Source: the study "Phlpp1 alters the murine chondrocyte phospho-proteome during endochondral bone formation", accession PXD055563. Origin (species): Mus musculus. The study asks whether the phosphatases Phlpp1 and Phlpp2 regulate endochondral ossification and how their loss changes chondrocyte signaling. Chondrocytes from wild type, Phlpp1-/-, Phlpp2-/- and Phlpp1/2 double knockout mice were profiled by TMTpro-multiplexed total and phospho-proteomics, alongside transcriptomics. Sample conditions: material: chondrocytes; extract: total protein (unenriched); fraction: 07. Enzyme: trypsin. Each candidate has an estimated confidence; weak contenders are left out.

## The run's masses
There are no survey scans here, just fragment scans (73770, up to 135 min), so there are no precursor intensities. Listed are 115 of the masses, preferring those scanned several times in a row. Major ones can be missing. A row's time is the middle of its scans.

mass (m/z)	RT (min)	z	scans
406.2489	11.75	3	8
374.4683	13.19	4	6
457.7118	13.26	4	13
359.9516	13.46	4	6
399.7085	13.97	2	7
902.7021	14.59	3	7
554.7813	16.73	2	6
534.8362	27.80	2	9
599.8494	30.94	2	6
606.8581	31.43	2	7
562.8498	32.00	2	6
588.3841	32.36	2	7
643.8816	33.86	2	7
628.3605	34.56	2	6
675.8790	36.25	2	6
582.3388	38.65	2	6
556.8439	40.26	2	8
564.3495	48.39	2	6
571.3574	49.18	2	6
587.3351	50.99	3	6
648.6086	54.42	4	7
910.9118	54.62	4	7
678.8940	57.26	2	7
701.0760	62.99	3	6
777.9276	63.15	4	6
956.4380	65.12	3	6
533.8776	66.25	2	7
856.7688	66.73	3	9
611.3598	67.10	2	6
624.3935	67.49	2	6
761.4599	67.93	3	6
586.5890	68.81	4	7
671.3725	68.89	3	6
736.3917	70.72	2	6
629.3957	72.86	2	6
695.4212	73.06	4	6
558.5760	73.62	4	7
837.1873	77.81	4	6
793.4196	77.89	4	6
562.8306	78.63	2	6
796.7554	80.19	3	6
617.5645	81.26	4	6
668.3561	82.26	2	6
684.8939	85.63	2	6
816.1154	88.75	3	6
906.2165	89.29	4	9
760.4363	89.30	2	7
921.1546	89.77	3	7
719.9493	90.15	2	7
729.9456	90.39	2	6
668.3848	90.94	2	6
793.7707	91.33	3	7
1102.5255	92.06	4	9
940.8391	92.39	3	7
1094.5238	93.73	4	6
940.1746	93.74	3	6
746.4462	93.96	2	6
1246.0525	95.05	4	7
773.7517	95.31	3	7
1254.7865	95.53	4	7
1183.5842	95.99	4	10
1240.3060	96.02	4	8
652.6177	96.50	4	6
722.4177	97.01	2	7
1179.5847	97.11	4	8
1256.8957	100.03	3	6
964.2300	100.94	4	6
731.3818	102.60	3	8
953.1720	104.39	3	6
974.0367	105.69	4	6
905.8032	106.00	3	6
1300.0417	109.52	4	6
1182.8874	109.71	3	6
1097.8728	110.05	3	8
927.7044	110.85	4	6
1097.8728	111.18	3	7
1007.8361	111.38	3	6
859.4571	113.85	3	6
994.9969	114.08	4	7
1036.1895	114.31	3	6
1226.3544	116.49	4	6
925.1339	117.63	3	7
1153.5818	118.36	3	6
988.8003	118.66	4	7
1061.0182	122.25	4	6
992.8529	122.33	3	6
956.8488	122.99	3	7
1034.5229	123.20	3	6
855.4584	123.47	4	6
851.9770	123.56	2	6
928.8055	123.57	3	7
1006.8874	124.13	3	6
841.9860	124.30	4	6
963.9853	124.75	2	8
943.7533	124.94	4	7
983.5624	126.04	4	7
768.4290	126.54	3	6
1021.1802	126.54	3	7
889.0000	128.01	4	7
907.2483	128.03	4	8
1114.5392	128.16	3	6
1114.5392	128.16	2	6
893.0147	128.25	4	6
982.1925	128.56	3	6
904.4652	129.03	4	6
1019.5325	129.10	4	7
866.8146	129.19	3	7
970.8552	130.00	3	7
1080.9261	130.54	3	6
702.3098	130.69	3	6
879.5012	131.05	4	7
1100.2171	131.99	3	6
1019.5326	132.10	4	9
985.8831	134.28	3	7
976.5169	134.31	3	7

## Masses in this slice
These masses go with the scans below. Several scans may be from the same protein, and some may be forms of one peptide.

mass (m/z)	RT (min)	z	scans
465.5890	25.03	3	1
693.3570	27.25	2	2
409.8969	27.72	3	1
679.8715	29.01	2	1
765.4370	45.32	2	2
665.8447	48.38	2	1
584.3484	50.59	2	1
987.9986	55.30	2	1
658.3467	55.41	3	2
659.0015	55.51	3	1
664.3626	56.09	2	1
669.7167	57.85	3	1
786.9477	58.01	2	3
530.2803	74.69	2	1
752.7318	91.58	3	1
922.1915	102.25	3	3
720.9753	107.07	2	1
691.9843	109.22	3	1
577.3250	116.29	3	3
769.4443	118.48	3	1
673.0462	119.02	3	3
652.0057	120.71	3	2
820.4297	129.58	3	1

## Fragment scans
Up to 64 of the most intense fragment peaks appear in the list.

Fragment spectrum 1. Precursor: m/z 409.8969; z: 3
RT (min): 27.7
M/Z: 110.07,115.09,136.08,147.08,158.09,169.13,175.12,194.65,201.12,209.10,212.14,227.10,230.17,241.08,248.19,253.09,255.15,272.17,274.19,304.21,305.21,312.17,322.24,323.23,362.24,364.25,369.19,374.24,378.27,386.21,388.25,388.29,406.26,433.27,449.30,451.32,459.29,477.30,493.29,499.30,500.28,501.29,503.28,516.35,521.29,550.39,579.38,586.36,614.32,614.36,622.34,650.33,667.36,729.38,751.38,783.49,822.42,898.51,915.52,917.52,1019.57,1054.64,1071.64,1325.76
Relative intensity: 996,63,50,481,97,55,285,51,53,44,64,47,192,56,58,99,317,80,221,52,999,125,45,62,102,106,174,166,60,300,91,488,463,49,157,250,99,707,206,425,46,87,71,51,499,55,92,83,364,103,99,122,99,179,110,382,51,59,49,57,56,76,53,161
First choice: [TMTpro]-TAHDIGGPR (very strong)
Peak assignments: {"y(1)": 175.12, "y(2)": 272.17, "y(4)": 386.21, "y(5)": 499.30, "y(6)": 614.32, "y(7)": 751.38, "y(8)": 822.42, "b(1)": 406.26, "b(2)": 477.30, "b(3)": 614.36, "b(4)": 729.38, "y(1)-NH3": 158.09, "y(2)-NH3": 255.15, "y(3)-NH3": 312.17, "y(4)-NH3": 369.19, "b(2)-H2O": 459.29, "a(1)": 378.27, "a(2)": 449.30, "a(3)": 586.36, "internal AH": 209.10, "internal HD": 253.09, "imm. H": 110.07, "intact tag": 305.21}

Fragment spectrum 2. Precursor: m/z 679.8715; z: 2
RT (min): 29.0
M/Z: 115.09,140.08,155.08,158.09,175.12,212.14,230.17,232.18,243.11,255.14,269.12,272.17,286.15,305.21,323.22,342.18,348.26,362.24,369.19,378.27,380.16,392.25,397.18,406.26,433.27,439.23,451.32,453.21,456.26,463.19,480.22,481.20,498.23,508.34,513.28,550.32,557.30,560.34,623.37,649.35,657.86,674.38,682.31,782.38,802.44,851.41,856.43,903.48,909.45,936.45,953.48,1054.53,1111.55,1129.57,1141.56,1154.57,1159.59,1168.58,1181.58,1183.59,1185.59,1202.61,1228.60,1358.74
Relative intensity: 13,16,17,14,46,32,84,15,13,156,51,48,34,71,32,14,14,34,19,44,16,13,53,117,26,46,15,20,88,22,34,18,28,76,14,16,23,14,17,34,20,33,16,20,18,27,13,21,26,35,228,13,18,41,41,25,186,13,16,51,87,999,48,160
First choice: [TMTpro]-TPGNQTPSPR (very strong)
Peak assignments: {"y(1)": 175.12, "y(2)": 272.17, "y(4)": 456.26, "y(5)": 557.30, "y(8)": 856.43, "y(9)": 953.48, "b(1)": 406.26, "b(3)": 560.34, "b(4)": 674.38, "b(5)": 802.44, "b(6)": 903.48, "y(1)-NH3": 158.09, "y(2)-NH3": 255.14, "y(3)-NH3": 342.18, "y(4)-NH3": 439.23, "y(7)-NH3": 782.38, "y(9)-NH3": 936.45, "a(1)": 378.27, "prec": 1358.74, "internal PGN": 269.12, "internal PGNQ": 397.18, "internal PGNQT": 498.23, "intact tag": 305.21}

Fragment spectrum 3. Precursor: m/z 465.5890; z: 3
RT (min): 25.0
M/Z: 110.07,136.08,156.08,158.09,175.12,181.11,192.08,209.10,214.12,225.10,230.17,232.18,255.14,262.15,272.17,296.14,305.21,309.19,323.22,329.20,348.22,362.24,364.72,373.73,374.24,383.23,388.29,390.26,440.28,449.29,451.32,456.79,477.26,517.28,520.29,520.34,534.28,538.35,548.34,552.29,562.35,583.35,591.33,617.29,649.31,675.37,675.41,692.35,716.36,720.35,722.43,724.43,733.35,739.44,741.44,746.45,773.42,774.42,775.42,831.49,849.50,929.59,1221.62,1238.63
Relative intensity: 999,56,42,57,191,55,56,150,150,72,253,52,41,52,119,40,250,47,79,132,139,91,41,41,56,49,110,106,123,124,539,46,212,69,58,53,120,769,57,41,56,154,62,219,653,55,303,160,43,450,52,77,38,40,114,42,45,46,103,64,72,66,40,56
First choice: [TMTpro]-GDGN[Deamidated]AHSK[TMTpro] (very strong)
Peak assignments: {"y(1)": 451.32, "y(2)": 538.35, "y(3)": 675.41, "y(4)": 746.45, "y(4)(2+)": 373.73, "b(1)": 362.24, "b(2)": 477.26, "b(3)": 534.28, "b(4)": 649.31, "b(5)": 720.35, "y(2)-H2O": 520.34, "y(3)-H2O(2+)": 329.20, "y(4)-H2O(2+)": 364.72, "a(5)": 692.35, "internal AH-CO": 181.11, "internal AH": 209.10, "internal HS": 225.10, "internal AHS": 296.14, "imm. H": 110.07, "intact tag": 305.21}

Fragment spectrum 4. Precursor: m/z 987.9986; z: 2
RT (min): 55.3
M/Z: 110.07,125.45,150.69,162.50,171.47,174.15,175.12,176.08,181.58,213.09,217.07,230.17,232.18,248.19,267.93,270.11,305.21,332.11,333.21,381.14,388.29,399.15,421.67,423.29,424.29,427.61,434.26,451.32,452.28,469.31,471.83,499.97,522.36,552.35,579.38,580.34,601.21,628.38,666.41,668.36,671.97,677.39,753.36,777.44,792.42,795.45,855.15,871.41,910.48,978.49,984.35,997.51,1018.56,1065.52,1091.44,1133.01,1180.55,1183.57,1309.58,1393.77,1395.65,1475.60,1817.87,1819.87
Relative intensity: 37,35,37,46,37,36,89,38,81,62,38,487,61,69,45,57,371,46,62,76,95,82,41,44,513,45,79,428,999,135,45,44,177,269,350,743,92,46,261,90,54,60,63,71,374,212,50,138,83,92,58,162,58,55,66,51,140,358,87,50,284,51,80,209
First choice: [TMTpro]-FQPDGESDESGAK[TMTpro] (very strong)
Peak assignments: {"y(1)": 451.32, "y(2)": 522.36, "y(3)": 579.38, "y(4)": 666.41, "y(5)": 795.45, "y(6)": 910.48, "y(7)": 997.51, "y(9)": 1183.57, "y(11)": 1395.65, "b(1)": 452.28, "b(2)": 580.34, "b(3)": 677.39, "b(4)": 792.42, "b(6)": 978.49, "b(7)": 1065.52, "b(8)": 1180.55, "b(9)": 1309.58, "y(5)-H2O": 777.44, "y(12)-H2O(2+)": 753.36, "a(1)": 424.29, "a(2)": 552.35, "internal PD": 213.09, "internal PDG": 270.11, "internal ESD": 332.11, "internal PDGE": 399.15, "internal PDGESD": 601.21, "intact tag": 305.21}

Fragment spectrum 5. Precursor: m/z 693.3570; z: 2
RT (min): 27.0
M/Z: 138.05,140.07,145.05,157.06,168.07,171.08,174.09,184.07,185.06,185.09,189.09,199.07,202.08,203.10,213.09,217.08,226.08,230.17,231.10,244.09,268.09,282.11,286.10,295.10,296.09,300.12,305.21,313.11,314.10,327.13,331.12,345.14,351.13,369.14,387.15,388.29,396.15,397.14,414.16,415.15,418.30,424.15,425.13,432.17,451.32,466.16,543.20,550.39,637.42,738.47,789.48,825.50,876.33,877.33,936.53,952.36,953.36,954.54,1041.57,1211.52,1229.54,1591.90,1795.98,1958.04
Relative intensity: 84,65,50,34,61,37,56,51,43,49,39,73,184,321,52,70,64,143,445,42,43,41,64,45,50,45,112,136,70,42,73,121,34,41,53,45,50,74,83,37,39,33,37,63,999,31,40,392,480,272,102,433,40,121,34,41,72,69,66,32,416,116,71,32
First choice: TENSESTSVK[TMTpro] (very strong)
Peak assignments: {"y(1)": 451.32, "y(2)": 550.39, "y(3)": 637.42, "y(4)": 738.47, "y(5)": 825.50, "y(6)": 954.54, "y(7)": 1041.57, "b(2)": 231.10, "b(3)": 345.14, "b(4)": 432.17, "y(6)-H2O": 936.53, "b(2)-H2O": 213.09, "b(3)-H2O": 327.13, "b(4)-H2O": 414.16, "b(4)-NH3": 415.15, "b(5)-H2O": 543.20, "a(2)": 203.10, "internal ST-H2O": 171.08, "internal NS-CO": 174.09, "internal NS-H2O": 184.07, "internal ST": 189.09, "internal SE-H2O": 199.07, "internal NS": 202.08, "internal SE": 217.08, "internal EN-H2O": 226.08, "internal EN": 244.09, "internal ENS-H2O": 313.11, "internal ENS": 331.12, "intact tag": 305.21}

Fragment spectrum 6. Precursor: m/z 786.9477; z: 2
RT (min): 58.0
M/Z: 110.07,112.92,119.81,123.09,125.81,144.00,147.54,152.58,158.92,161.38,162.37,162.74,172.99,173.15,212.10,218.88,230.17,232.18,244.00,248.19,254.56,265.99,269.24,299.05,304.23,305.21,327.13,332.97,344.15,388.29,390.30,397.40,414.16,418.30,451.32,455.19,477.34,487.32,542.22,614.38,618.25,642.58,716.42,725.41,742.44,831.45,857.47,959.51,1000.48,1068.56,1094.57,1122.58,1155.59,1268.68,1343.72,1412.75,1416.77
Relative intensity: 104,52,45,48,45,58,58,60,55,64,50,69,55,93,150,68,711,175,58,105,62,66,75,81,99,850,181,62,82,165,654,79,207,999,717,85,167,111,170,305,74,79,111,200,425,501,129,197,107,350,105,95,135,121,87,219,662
First choice: [TMTpro]-LSPNDQYK[TMTpro] (very strong)
Peak assignments: {"y(1)": 451.32, "y(2)": 614.38, "y(3)": 742.44, "y(4)": 857.47, "y(6)": 1068.56, "y(7)": 1155.59, "b(1)": 418.30, "b(4)": 716.42, "b(5)": 831.45, "b(6)": 959.51, "b(7)": 1122.58, "y(3)-NH3": 725.41, "b(2)-H2O": 487.32, "a(1)": 390.30, "a(2)": 477.34, "a(7)": 1094.57, "internal PN": 212.10, "internal PND": 327.13, "internal SPND": 414.16, "internal PNDQ": 455.19, "internal PNDQY": 618.25, "intact tag": 305.21}

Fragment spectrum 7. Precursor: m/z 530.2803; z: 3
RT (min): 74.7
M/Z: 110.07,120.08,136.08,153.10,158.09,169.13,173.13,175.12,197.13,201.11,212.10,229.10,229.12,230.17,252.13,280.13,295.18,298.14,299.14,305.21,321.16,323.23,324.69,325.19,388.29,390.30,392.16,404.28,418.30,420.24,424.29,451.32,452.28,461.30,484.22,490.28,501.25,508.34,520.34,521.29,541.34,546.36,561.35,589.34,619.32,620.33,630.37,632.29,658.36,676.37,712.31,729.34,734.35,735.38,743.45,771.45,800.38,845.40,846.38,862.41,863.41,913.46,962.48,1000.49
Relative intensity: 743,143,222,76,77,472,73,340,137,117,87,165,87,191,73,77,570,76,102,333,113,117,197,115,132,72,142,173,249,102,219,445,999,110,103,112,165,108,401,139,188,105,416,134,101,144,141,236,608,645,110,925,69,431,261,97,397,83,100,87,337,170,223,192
First choice: [TMTpro]-FHSLAPMYYR (very strong)
Peak assignments: {"y(1)": 175.12, "y(3)": 501.25, "y(4)": 632.29, "y(5)": 729.34, "y(6)": 800.38, "y(7)": 913.46, "y(8)": 1000.49, "b(1)": 452.28, "b(2)": 589.34, "b(2)(2+)": 295.18, "b(3)": 676.37, "y(1)-NH3": 158.09, "y(2)-NH3": 321.16, "y(3)-NH3": 484.22, "y(5)-NH3": 712.31, "b(3)-H2O": 658.36, "b(4)-H2O": 771.45, "a(1)": 424.29, "a(2)": 561.35, "internal PM-CO": 201.11, "internal PM": 229.10, "internal PMY": 392.16, "imm. H": 110.07, "imm. F": 120.08, "imm. Y": 136.08, "intact tag": 305.21}

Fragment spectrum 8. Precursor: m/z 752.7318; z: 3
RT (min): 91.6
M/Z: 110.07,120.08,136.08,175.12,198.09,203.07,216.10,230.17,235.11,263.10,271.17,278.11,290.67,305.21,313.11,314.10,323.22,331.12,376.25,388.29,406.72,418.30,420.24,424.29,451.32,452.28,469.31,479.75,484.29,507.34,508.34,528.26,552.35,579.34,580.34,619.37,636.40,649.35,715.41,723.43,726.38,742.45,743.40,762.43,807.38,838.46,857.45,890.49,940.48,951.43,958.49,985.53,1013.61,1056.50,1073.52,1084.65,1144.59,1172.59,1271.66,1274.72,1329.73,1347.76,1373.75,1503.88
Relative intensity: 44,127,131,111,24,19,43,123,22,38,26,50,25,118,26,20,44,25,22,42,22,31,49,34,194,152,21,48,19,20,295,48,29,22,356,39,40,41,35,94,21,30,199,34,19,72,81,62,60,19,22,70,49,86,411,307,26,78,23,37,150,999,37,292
First choice: [TMTpro]-FQYNTDVVFDSQGK[TMTpro] (very strong)
Peak assignments: {"y(1)": 451.32, "y(2)": 508.34, "y(3)": 636.40, "y(4)": 723.43, "y(5)": 838.46, "y(6)": 985.53, "b(1)": 452.28, "b(2)": 580.34, "b(3)": 743.40, "b(4)": 857.45, "b(5)": 958.49, "b(6)": 1073.52, "b(7)": 1172.59, "b(8)": 1271.66, "y(3)-NH3": 619.37, "b(3)-NH3": 726.38, "b(5)-H2O": 940.48, "b(6)-NH3": 1056.50, "a(1)": 424.29, "a(2)": 552.35, "a(3)": 715.41, "a(7)": 1144.59, "internal NT-H2O": 198.09, "internal DS": 203.07, "internal NT": 216.10, "internal FD-CO": 235.11, "internal FD": 263.10, "internal YN": 278.11, "internal NTD-H2O": 313.11, "internal NTD": 331.12, "imm. F": 120.08, "imm. Y": 136.08, "intact tag": 305.21}

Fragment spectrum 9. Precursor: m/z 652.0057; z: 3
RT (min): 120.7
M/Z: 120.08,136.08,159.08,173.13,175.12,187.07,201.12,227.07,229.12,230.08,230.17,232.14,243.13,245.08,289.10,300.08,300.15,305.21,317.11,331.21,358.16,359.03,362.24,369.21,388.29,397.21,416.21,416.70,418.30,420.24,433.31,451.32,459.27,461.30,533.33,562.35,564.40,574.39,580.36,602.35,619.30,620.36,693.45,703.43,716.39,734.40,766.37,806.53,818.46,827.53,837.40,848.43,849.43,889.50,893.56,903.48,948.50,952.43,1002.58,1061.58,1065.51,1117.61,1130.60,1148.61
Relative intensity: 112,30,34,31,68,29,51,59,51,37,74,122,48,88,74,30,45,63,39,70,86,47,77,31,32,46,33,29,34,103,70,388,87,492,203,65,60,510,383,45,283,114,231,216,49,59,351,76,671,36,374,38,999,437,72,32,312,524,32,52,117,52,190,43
First choice: [TMTpro]-GVLEDALDAFC[Carbamidomethyl]QVGR (very strong)
Peak assignments: {"y(1)": 175.12, "y(2)": 232.14, "y(3)": 331.21, "y(4)": 459.27, "y(5)": 619.30, "y(6)": 766.37, "y(7)": 837.40, "y(8)": 952.43, "y(9)": 1065.51, "b(1)": 362.24, "b(2)": 461.30, "b(3)": 574.39, "b(4)": 703.43, "b(5)": 818.46, "b(6)": 889.50, "b(7)": 1002.58, "b(8)": 1117.61, "a(2)": 433.31, "internal DA-CO": 159.08, "internal DA": 187.07, "internal LD-CO": 201.12, "internal ED-H2O": 227.07, "internal LD": 229.12, "internal LE": 243.13, "internal ED": 245.08, "internal C[Carbamidomethyl]Q": 289.10, "internal DAL": 300.15, "internal LED": 358.16, "imm. F": 120.08, "intact tag": 305.21}

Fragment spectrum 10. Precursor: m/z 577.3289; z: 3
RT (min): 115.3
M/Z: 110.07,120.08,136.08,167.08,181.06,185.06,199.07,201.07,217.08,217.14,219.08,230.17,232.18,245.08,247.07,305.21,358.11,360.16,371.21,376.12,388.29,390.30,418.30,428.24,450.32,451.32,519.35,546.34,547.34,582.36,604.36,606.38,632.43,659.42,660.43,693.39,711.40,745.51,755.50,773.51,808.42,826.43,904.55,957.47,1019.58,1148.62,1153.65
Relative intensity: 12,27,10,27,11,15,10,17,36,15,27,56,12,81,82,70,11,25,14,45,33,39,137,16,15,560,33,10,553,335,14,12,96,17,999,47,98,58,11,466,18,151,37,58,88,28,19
First choice: [TMTpro]-LELIMDEMK[TMTpro] (very strong)
Peak assignments: {"y(1)": 451.32, "y(2)": 582.36, "y(3)": 711.40, "y(4)": 826.43, "y(5)": 957.47, "b(1)": 418.30, "b(2)": 547.34, "b(3)": 660.43, "b(4)": 773.51, "b(5)": 904.55, "b(6)": 1019.58, "b(7)": 1148.62, "y(3)-H2O": 693.39, "y(4)-H2O": 808.42, "b(4)-H2O": 755.50, "a(1)": 390.30, "a(2)": 519.35, "a(3)": 632.43, "a(4)": 745.51, "internal DE-CO": 217.08, "internal MD-CO": 219.08, "internal DE": 245.08, "internal MD": 247.07, "internal MDE-H2O": 358.11, "internal IMD": 360.16, "internal MDE": 376.12, "intact tag": 305.21}

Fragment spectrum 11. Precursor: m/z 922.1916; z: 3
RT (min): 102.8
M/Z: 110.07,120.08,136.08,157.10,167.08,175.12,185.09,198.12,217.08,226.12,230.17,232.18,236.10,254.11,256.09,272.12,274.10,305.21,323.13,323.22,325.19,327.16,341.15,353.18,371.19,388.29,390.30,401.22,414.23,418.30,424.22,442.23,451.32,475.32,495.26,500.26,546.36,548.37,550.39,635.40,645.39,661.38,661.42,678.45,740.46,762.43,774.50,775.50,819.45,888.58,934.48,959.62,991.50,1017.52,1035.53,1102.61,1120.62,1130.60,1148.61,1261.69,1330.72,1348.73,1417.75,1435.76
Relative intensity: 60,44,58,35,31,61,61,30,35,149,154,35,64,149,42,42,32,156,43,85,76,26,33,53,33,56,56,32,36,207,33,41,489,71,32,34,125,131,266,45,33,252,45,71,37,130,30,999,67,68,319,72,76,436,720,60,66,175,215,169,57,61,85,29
First choice: [TMTpro]-IQDTGDTILSSPSSVALPQVK[TMTpro] (very strong)
Peak assignments: {"y(1)": 451.32, "y(2)": 550.39, "y(3)": 678.45, "y(4)": 775.50, "y(5)": 888.58, "y(6)": 959.62, "b(1)": 418.30, "b(2)": 546.36, "b(3)": 661.38, "b(4)": 762.43, "b(5)": 819.45, "b(6)": 934.48, "b(7)": 1035.53, "b(8)": 1148.61, "b(9)": 1261.69, "b(10)": 1348.73, "b(11)": 1435.76, "y(3)-NH3": 661.42, "b(7)-H2O": 1017.52, "b(8)-H2O": 1130.60, "b(10)-H2O": 1330.72, "b(11)-H2O": 1417.75, "a(1)": 390.30, "a(8)": 1120.62, "internal SP-CO": 157.10, "internal SP-H2O": 167.08, "internal SP": 185.09, "internal PQ-CO": 198.12, "internal DT": 217.08, "internal PQ": 226.12, "internal SSP-H2O": 254.11, "internal DTG-H2O": 256.09, "internal SSP": 272.12, "internal DTG": 274.10, "internal PQV": 325.19, "internal PSSV": 371.19, "internal PSSVA": 442.23, "intact tag": 305.21}

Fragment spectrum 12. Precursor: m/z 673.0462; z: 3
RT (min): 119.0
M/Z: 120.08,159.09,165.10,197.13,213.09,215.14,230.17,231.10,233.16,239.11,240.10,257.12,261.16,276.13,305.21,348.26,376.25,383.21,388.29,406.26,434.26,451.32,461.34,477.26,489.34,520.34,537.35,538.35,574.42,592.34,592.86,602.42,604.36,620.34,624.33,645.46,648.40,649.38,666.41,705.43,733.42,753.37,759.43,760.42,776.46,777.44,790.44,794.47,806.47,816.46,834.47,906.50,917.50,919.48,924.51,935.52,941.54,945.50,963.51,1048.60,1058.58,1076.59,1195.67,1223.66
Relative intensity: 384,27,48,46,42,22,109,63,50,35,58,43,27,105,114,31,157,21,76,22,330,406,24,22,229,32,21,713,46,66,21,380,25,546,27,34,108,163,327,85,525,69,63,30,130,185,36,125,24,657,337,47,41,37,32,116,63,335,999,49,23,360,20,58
First choice: [TMTpro]-EWLTELFQQSK[TMTpro] (very strong)
Peak assignments: {"y(1)": 451.32, "y(2)": 538.35, "y(3)": 666.41, "y(4)": 794.47, "y(5)": 941.54, "y(7)(2+)": 592.34, "b(1)": 434.26, "b(2)": 620.34, "b(3)": 733.42, "b(4)": 834.47, "b(5)": 963.51, "b(6)": 1076.59, "b(7)": 1223.66, "y(2)-H2O": 520.34, "y(3)-H2O": 648.40, "y(3)-NH3": 649.38, "y(4)-H2O": 776.46, "y(4)-NH3": 777.44, "y(5)-NH3": 924.51, "b(4)-H2O": 816.46, "b(5)-H2O": 945.50, "b(6)-H2O": 1058.58, "a(1)": 406.26, "a(3)": 705.43, "a(4)": 806.47, "a(5)": 935.52, "a(6)": 1048.60, "a(7)": 1195.67, "internal LT-H2O": 197.13, "internal TE-H2O": 213.09, "internal LT": 215.14, "internal TE": 231.10, "internal LF-CO": 233.16, "internal QQ": 257.12, "internal LF": 261.16, "internal FQ": 276.13, "imm. F": 120.08, "imm. W": 159.09, "intact tag": 305.21}

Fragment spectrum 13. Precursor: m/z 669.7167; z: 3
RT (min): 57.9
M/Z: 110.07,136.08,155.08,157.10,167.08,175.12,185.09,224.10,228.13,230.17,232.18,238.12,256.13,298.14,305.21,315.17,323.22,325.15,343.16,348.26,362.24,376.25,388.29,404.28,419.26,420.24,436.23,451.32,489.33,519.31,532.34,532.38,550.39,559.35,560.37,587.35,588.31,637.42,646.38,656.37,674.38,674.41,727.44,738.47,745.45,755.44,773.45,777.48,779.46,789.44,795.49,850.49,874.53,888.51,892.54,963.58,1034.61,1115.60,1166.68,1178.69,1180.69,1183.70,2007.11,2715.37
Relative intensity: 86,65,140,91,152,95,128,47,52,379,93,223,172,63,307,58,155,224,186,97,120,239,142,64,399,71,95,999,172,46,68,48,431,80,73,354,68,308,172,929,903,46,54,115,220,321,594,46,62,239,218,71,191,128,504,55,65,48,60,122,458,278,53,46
First choice: [TMTpro]-GGPASVPSASPGTSVK[TMTpro] (very strong)
Peak assignments: {"y(1)": 451.32, "y(2)": 550.39, "y(3)": 637.42, "y(4)": 738.47, "y(5)": 795.49, "y(6)": 892.54, "b(1)": 362.24, "b(2)": 419.26, "b(4)": 587.35, "b(5)": 674.38, "b(6)": 773.45, "b(10)": 1115.60, "y(2)-H2O": 532.38, "y(5)-H2O": 777.48, "y(6)-H2O": 874.53, "b(5)-H2O": 656.37, "b(6)-H2O": 755.44, "a(4)": 559.35, "a(5)": 646.38, "a(6)": 745.45, "internal GP": 155.08, "internal PS-CO": 157.10, "internal PS-H2O": 167.08, "internal PS": 185.09, "internal PAS-H2O": 238.12, "internal PAS": 256.13, "internal PSAS": 343.16, "intact tag": 305.21}

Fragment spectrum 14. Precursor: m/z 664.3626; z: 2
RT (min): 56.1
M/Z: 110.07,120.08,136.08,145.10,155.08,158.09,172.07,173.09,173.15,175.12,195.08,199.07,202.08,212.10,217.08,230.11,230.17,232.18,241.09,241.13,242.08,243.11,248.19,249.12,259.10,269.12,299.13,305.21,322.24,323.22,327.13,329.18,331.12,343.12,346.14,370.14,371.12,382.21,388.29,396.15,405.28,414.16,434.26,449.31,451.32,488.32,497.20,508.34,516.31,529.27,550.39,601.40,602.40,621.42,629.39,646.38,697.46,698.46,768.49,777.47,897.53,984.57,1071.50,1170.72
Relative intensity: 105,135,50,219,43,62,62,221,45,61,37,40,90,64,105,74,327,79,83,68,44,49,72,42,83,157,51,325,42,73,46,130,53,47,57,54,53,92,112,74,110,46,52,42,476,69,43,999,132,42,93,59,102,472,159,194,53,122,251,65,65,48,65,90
First choice: TAGNSEFLGK[TMTpro] (very strong)
Peak assignments: {"y(1)": 451.32, "y(2)": 508.34, "y(3)": 621.42, "y(4)": 768.49, "y(5)": 897.53, "y(6)": 984.57, "b(2)": 173.09, "b(3)": 230.11, "b(2)-H2O": 155.08, "b(3)-H2O": 212.10, "b(4)-NH3": 327.13, "b(5)-NH3": 414.16, "a(2)": 145.10, "internal GN": 172.07, "internal SE-H2O": 199.07, "internal NS": 202.08, "internal SE": 217.08, "internal GNS-H2O": 241.09, "internal AGN": 243.11, "internal GNS": 259.10, "internal NSE": 331.12, "imm. F": 120.08, "intact tag": 305.21}

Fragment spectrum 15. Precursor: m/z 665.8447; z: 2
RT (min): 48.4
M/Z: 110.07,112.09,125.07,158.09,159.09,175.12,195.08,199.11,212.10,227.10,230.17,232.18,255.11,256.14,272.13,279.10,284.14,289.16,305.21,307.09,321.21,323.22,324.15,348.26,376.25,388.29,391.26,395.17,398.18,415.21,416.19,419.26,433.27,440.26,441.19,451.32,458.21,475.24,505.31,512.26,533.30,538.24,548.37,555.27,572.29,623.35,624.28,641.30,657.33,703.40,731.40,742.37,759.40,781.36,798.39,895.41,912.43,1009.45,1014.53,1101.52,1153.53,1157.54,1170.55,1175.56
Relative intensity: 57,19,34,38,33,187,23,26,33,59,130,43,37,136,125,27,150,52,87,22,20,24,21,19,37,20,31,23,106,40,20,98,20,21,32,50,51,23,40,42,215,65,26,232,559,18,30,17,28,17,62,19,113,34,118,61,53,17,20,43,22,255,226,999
First choice: [TMTpro]-NNPEPWNR (very strong)
Peak assignments: {"y(1)": 175.12, "y(2)": 289.16, "y(3)": 475.24, "y(4)": 572.29, "y(6)": 798.39, "y(7)": 912.43, "b(1)": 419.26, "b(2)": 533.30, "b(4)": 759.40, "y(1)-NH3": 158.09, "y(2)-NH3": 272.13, "y(3)-NH3": 458.21, "y(4)-NH3": 555.27, "y(6)-NH3": 781.36, "y(7)-NH3": 895.41, "b(4)-NH3": 742.37, "a(1)": 391.26, "a(2)": 505.31, "a(4)": 731.40, "prec-NH3(2+)": 657.33, "internal PEP": 324.15, "internal PWN": 398.18, "internal PEPWN": 624.28, "imm. R-NH3": 112.09, "imm. W": 159.09, "intact tag": 305.21}

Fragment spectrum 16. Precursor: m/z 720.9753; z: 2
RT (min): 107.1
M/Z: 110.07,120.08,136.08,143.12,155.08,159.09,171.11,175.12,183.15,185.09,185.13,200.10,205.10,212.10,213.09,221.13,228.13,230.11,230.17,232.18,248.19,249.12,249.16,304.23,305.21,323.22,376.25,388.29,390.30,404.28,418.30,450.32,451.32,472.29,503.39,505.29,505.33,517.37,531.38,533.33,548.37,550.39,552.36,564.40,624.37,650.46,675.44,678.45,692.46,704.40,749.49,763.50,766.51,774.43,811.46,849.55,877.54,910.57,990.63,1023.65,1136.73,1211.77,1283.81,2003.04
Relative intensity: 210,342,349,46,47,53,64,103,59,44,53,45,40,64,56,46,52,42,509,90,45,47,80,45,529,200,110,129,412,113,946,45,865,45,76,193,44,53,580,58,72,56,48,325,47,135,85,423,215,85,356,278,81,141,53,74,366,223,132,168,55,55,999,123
First choice: [TMTpro]-LLFAQLK[TMTpro] (very strong)
Peak assignments: {"y(1)": 451.32, "y(2)": 564.40, "y(3)": 692.46, "y(4)": 763.50, "y(5)": 910.57, "y(6)": 1023.65, "b(1)": 418.30, "b(2)": 531.38, "b(3)": 678.45, "b(4)": 749.49, "b(5)": 877.54, "b(6)": 990.63, "y(3)-NH3": 675.44, "a(1)": 390.30, "a(2)": 503.39, "a(3)": 650.46, "a(5)": 849.55, "internal AQ": 200.10, "imm. F": 120.08, "intact tag": 305.21}

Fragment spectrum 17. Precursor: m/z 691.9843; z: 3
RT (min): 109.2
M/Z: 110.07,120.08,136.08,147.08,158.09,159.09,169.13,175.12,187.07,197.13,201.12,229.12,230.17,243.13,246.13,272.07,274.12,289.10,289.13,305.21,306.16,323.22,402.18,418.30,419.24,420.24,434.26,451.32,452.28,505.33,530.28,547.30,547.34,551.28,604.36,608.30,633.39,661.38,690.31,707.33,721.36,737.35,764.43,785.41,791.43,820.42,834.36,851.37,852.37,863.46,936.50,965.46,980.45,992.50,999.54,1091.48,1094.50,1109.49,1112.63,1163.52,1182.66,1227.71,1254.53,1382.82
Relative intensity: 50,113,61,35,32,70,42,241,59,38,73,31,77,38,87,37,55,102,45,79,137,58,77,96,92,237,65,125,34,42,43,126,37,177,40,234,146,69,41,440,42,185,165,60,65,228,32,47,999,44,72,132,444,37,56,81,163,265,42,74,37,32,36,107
First choice: [TMTpro]-DMGEDLEC[Carbamidomethyl]LC[Carbamidomethyl]QIMR (very strong)
Peak assignments: {"y(1)": 175.12, "y(2)": 306.16, "y(3)": 419.24, "y(4)": 547.30, "y(5)": 707.33, "y(6)": 820.42, "y(7)": 980.45, "y(8)": 1109.49, "b(1)": 420.24, "b(2)": 551.28, "b(3)": 608.30, "b(4)": 737.35, "b(5)": 852.37, "b(6)": 965.46, "b(7)": 1094.50, "b(8)": 1254.53, "y(1)-NH3": 158.09, "y(2)-NH3": 289.13, "y(4)-NH3": 530.28, "y(5)-NH3": 690.31, "y(8)-H2O": 1091.48, "b(5)-H2O": 834.36, "internal GE": 187.07, "internal DL-CO": 201.12, "internal DL": 229.12, "internal LE": 243.13, "internal C[Carbamidomethyl]L-CO": 246.13, "internal C[Carbamidomethyl]L": 274.12, "internal C[Carbamidomethyl]Q": 289.10, "internal LC[Carbamidomethyl]Q": 402.18, "intact tag": 305.21}

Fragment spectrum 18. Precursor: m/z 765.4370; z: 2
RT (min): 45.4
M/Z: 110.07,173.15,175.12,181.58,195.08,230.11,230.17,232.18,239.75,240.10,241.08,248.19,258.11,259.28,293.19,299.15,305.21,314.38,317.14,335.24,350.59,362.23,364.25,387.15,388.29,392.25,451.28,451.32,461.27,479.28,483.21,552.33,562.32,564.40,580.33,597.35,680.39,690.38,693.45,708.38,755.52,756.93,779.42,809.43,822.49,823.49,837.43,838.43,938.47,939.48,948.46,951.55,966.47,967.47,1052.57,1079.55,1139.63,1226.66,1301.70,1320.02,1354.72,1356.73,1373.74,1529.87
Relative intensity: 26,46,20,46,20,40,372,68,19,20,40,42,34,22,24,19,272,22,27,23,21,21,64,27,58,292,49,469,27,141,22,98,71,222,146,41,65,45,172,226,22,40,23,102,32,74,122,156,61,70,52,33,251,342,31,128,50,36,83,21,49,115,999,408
First choice: [TMTpro]-SSTQEEIK[TMTpro] (very strong)
Peak assignments: {"y(1)": 451.32, "y(2)": 564.40, "y(3)": 693.45, "y(4)": 822.49, "b(1)": 392.25, "b(2)": 479.28, "b(3)": 580.33, "b(4)": 708.38, "b(5)": 837.43, "b(6)": 966.47, "b(7)": 1079.55, "b(2)-H2O": 461.27, "b(3)-H2O": 562.32, "b(4)-H2O": 690.38, "b(6)-H2O": 948.46, "a(1)": 364.25, "a(2)": 451.28, "a(3)": 552.33, "a(4)": 680.39, "a(5)": 809.43, "a(6)": 938.47, "prec": 1529.87, "internal STQ": 317.14, "internal QEE": 387.15, "intact tag": 305.21, "a(6) iso1": 939.48}

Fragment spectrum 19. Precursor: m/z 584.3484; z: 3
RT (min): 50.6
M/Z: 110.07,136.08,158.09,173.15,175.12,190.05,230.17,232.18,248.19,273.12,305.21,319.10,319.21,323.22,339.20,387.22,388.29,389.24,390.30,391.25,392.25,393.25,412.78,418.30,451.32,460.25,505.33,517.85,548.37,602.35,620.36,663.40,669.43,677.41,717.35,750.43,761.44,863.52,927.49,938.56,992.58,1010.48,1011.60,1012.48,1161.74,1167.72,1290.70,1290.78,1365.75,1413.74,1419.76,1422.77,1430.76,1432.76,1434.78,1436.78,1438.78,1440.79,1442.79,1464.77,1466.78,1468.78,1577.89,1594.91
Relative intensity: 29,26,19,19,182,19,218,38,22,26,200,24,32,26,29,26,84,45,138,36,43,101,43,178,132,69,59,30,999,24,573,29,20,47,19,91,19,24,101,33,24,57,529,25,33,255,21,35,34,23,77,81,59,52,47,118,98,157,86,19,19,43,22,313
First choice: [TMTpro]-SK[TMTpro]PLQEAVDR (strong)
Peak assignments: {"y(1)": 175.12, "y(4)": 460.25, "y(6)": 717.35, "y(8)": 927.49, "b(1)": 392.25, "b(2)(2+)": 412.78, "b(4)(2+)": 517.85, "y(1)-NH3": 158.09, "y(2)-NH3": 273.12, "intact tag": 305.21}

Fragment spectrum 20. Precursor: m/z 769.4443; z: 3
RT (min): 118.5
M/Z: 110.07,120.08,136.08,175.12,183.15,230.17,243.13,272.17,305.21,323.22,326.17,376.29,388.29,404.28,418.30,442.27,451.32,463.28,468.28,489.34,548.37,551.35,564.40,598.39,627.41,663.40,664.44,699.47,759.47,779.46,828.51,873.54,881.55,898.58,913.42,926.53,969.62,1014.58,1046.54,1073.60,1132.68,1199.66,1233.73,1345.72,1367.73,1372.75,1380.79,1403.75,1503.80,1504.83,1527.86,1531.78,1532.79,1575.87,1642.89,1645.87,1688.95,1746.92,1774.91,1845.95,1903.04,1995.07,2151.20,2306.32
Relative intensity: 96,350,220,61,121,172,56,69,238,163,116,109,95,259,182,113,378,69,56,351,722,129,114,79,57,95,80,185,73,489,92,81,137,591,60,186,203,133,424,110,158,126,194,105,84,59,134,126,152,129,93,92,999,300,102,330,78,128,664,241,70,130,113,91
First choice: [TMTpro]-VFLDFFTYAPPK[TMTpro]PR (very strong)
Peak assignments: {"y(1)": 175.12, "y(2)": 272.17, "y(5)": 898.58, "y(6)": 969.62, "y(7)": 1132.68, "y(8)": 1233.73, "y(9)": 1380.79, "y(10)": 1527.86, "y(11)": 1642.89, "y(13)": 1903.04, "b(1)": 404.28, "b(2)": 551.35, "b(3)": 664.44, "b(4)": 779.46, "b(5)": 926.53, "b(6)": 1073.60, "y(5)-NH3": 881.55, "a(1)": 376.29, "prec": 2306.32, "internal PPK[TMTpro]": 627.41, "imm. F": 120.08, "imm. Y": 136.08, "intact tag": 305.21}
Looks chimeric with: [TMTpro]-IREYFGQFGEIEAIELPIDPK[TMTpro], 4+, precursor 768.93. Ions: y(1) 451.32, y(2) 548.37, y(3) 663.40, y(5) 873.54, b(8) 1345.72, b(10) 1531.78

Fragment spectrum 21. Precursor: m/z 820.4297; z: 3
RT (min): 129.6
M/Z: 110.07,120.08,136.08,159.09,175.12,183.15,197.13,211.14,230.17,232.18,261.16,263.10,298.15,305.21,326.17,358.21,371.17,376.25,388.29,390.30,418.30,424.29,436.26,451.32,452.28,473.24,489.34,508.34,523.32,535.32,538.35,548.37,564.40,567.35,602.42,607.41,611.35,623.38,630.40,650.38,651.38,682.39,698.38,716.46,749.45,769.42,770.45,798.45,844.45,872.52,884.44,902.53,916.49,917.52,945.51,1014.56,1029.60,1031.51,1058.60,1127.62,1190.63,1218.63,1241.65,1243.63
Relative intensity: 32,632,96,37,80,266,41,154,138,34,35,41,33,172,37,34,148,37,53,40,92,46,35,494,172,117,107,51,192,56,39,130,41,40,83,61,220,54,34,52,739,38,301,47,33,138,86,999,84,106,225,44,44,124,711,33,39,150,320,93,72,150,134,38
First choice: [TMTpro]-FAQFFLC[Carbamidomethyl]PLFDASC[Carbamidomethyl]K[TMTpro] (very strong)
Peak assignments: {"y(1)": 451.32, "y(2)": 611.35, "y(3)": 698.38, "y(4)": 769.42, "y(5)": 884.44, "y(6)": 1031.51, "y(8)": 1241.65, "b(1)": 452.28, "b(2)": 523.32, "b(3)": 651.38, "b(4)": 798.45, "b(5)": 945.51, "b(6)": 1058.60, "b(7)": 1218.63, "a(1)": 424.29, "a(3)": 623.38, "a(4)": 770.45, "a(5)": 917.52, "a(7)": 1190.63, "internal PL-CO": 183.15, "internal PL": 211.14, "internal FL": 261.16, "internal FD": 263.10, "internal PLF": 358.21, "internal LC[Carbamidomethyl]P": 371.17, "internal PLFD": 473.24, "imm. F": 120.08, "intact tag": 305.21}
Looks chimeric with: [TMTpro]-ALINADELANDVAGAEALLDR, 3+, precursor 820.11. Ions: y(1) 175.12, b(2) 489.34, b(3) 602.42, b(4) 716.46, y(8) 844.45, b(6) 902.53, y(10) 1014.56, y(12) 1243.63

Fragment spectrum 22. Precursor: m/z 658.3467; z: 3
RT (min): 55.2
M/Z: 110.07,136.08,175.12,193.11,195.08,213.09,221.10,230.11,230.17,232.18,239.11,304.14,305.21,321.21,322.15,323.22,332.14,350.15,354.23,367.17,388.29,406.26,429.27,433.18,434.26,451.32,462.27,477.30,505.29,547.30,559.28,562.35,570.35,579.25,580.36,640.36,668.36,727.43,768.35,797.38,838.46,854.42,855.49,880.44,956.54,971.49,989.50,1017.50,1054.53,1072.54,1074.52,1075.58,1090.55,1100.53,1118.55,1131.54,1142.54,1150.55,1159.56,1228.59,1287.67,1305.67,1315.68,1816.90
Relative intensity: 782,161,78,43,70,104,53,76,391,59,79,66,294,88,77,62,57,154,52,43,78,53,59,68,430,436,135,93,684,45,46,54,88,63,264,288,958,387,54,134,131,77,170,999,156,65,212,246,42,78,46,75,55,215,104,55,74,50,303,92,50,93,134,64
First choice: [TMTpro]-EAYPDHTQFEK[TMTpro] (very strong)
Peak assignments: {"y(1)": 451.32, "y(2)": 580.36, "y(3)": 727.43, "y(4)": 855.49, "y(5)": 956.54, "y(6)(2+)": 547.30, "y(8)": 1305.67, "b(1)": 434.26, "b(2)": 505.29, "b(3)": 668.36, "b(5)": 880.44, "b(6)": 1017.50, "b(7)": 1118.55, "y(2)-H2O": 562.35, "y(4)-NH3": 838.46, "y(6)-H2O": 1075.58, "y(8)-H2O": 1287.67, "b(7)-H2O": 1100.53, "b(8)-H2O": 1228.59, "a(1)": 406.26, "a(2)": 477.30, "a(3)": 640.36, "a(6)": 989.50, "a(7)": 1090.55, "internal PD": 213.09, "internal HT-H2O": 221.10, "internal TQ": 230.11, "internal HT": 239.11, "internal PDH": 350.15, "internal HTQ": 367.17, "internal PDHTQ": 579.25, "imm. H": 110.07, "imm. Y": 136.08, "intact tag": 305.21}

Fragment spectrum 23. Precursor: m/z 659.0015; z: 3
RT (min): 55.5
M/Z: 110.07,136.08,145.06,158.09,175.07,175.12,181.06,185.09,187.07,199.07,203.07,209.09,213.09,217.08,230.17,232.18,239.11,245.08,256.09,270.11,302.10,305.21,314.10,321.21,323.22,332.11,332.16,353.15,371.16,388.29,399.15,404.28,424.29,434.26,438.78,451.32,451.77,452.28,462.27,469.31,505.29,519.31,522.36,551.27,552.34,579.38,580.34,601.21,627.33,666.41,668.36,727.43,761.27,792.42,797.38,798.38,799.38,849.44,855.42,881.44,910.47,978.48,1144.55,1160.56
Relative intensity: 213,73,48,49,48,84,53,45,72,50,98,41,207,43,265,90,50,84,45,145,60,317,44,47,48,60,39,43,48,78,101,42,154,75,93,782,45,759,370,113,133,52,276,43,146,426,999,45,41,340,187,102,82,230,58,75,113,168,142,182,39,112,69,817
The same neutral mass as scan 4, in a different charge state and at about the same time. Shared peaks include that scan's b(2), b(4), b(6), y(1), y(2), y(3), y(4) and y(6).
First choice: [TMTpro]-FQPDGESDESGAK[TMTpro] (very strong)
Peak assignments: {"y(1)": 451.32, "y(2)": 522.36, "y(3)": 579.38, "y(4)": 666.41, "y(6)": 910.47, "b(1)": 452.28, "b(2)": 580.34, "b(4)": 792.42, "b(5)": 849.44, "b(6)": 978.48, "a(1)": 424.29, "a(2)": 552.34, "internal SG": 145.06, "internal SD-CO": 175.07, "internal PD-CO": 185.09, "internal GE": 187.07, "internal ES-H2O": 199.07, "internal SD": 203.07, "internal PD": 213.09, "internal ES": 217.08, "internal DE": 245.08, "internal PDG": 270.11, "internal DGE": 302.10, "internal ESD-H2O": 314.10, "internal ESD": 332.11, "internal PDGE": 399.15, "internal PDGESD": 601.21, "intact tag": 305.21}

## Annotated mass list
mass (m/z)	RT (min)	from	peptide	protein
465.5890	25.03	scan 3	[TMTpro]-GDGN[Deamidated]AHSK[TMTpro]	Pum3
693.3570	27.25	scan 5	TENSESTSVK[TMTpro]	Thyn1
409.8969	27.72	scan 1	[TMTpro]-TAHDIGGPR	Ddx20
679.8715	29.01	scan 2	[TMTpro]-TPGNQTPSPR	Ddx20
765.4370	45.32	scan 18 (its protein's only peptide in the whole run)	[TMTpro]-SSTQEEIK[TMTpro]	Cfl2 (rests on one peptide)
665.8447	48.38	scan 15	[TMTpro]-NNPEPWNR	Ndufa4l2
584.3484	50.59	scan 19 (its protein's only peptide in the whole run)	[TMTpro]-SK[TMTpro]PLQEAVDR	Nob1 (rests on one peptide)
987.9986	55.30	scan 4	[TMTpro]-FQPDGESDESGAK[TMTpro]	Pum3
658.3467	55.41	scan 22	[TMTpro]-EAYPDHTQFEK[TMTpro]	Thyn1
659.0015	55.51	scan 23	[TMTpro]-FQPDGESDESGAK[TMTpro]	Pum3
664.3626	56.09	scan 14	TAGNSEFLGK[TMTpro]	Eif4g2
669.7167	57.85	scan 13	[TMTpro]-GGPASVPSASPGTSVK[TMTpro]	Dync1li2
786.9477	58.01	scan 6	[TMTpro]-LSPNDQYK[TMTpro]	Ndufa4l2
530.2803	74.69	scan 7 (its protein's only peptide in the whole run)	[TMTpro]-FHSLAPMYYR	Rab31 (rests on one peptide)
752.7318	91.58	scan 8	[TMTpro]-FQYNTDVVFDSQGK[TMTpro]	Vnn1
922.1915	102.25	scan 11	[TMTpro]-IQDTGDTILSSPSSVALPQVK[TMTpro]	Nr3c1
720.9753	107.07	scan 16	[TMTpro]-LLFAQLK[TMTpro]	Vnn1
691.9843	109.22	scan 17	[TMTpro]-DMGEDLEC[Carbamidomethyl]LC[Carbamidomethyl]QIMR	Eif4g2
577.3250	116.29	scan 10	[TMTpro]-LELIMDEMK[TMTpro]	Pum3
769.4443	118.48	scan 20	[TMTpro]-VFLDFFTYAPPK[TMTpro]PR	Pum3
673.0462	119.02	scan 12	[TMTpro]-EWLTELFQQSK[TMTpro]	Eif4g2
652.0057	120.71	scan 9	[TMTpro]-GVLEDALDAFC[Carbamidomethyl]QVGR	Slc35f6
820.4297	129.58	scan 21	[TMTpro]-FAQFFLC[Carbamidomethyl]PLFDASC[Carbamidomethyl]K[TMTpro]	Ide

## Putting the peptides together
- Scans 1 and 2: 2 peptides of Probable ATP-dependent RNA helicase DDX20 (Ddx20, Q9JJY4). These scans cover residues 43-51 and 489-498 of its 825 residues.
- Scans 3, 4, 10, 20 and 23: 4 peptides of Pumilio homolog 3 (Pum3, Q8BKS9). These scans cover residues 93-105, 301-309, 330-343 and 464-471 of its 647 residues.
- Scans 5 and 22: 2 peptides of Thymocyte nuclear protein 1 (Thyn1, Q91YJ3). These scans cover residues 26-35 and 133-143 of its 226 residues.
- Scans 6 and 15: 2 peptides of NADH dehydrogenase [ubiquinone] 1 alpha subcomplex subunit 4-like 2 (Ndufa4l2, Q4FZG9). These scans cover residues 54-69 of its 87 residues.
- Scans 8 and 16: 2 peptides of Pantetheinase (Vnn1, Q9Z0K8). These scans cover residues 160-173 and 301-307 of its 512 residues.
- Scans 12, 14 and 17: 3 peptides of Eukaryotic translation initiation factor 4 gamma 2 (Eif4g2, Q62448). These scans cover residues 32-41, 246-259 and 687-697 of its 906 residues.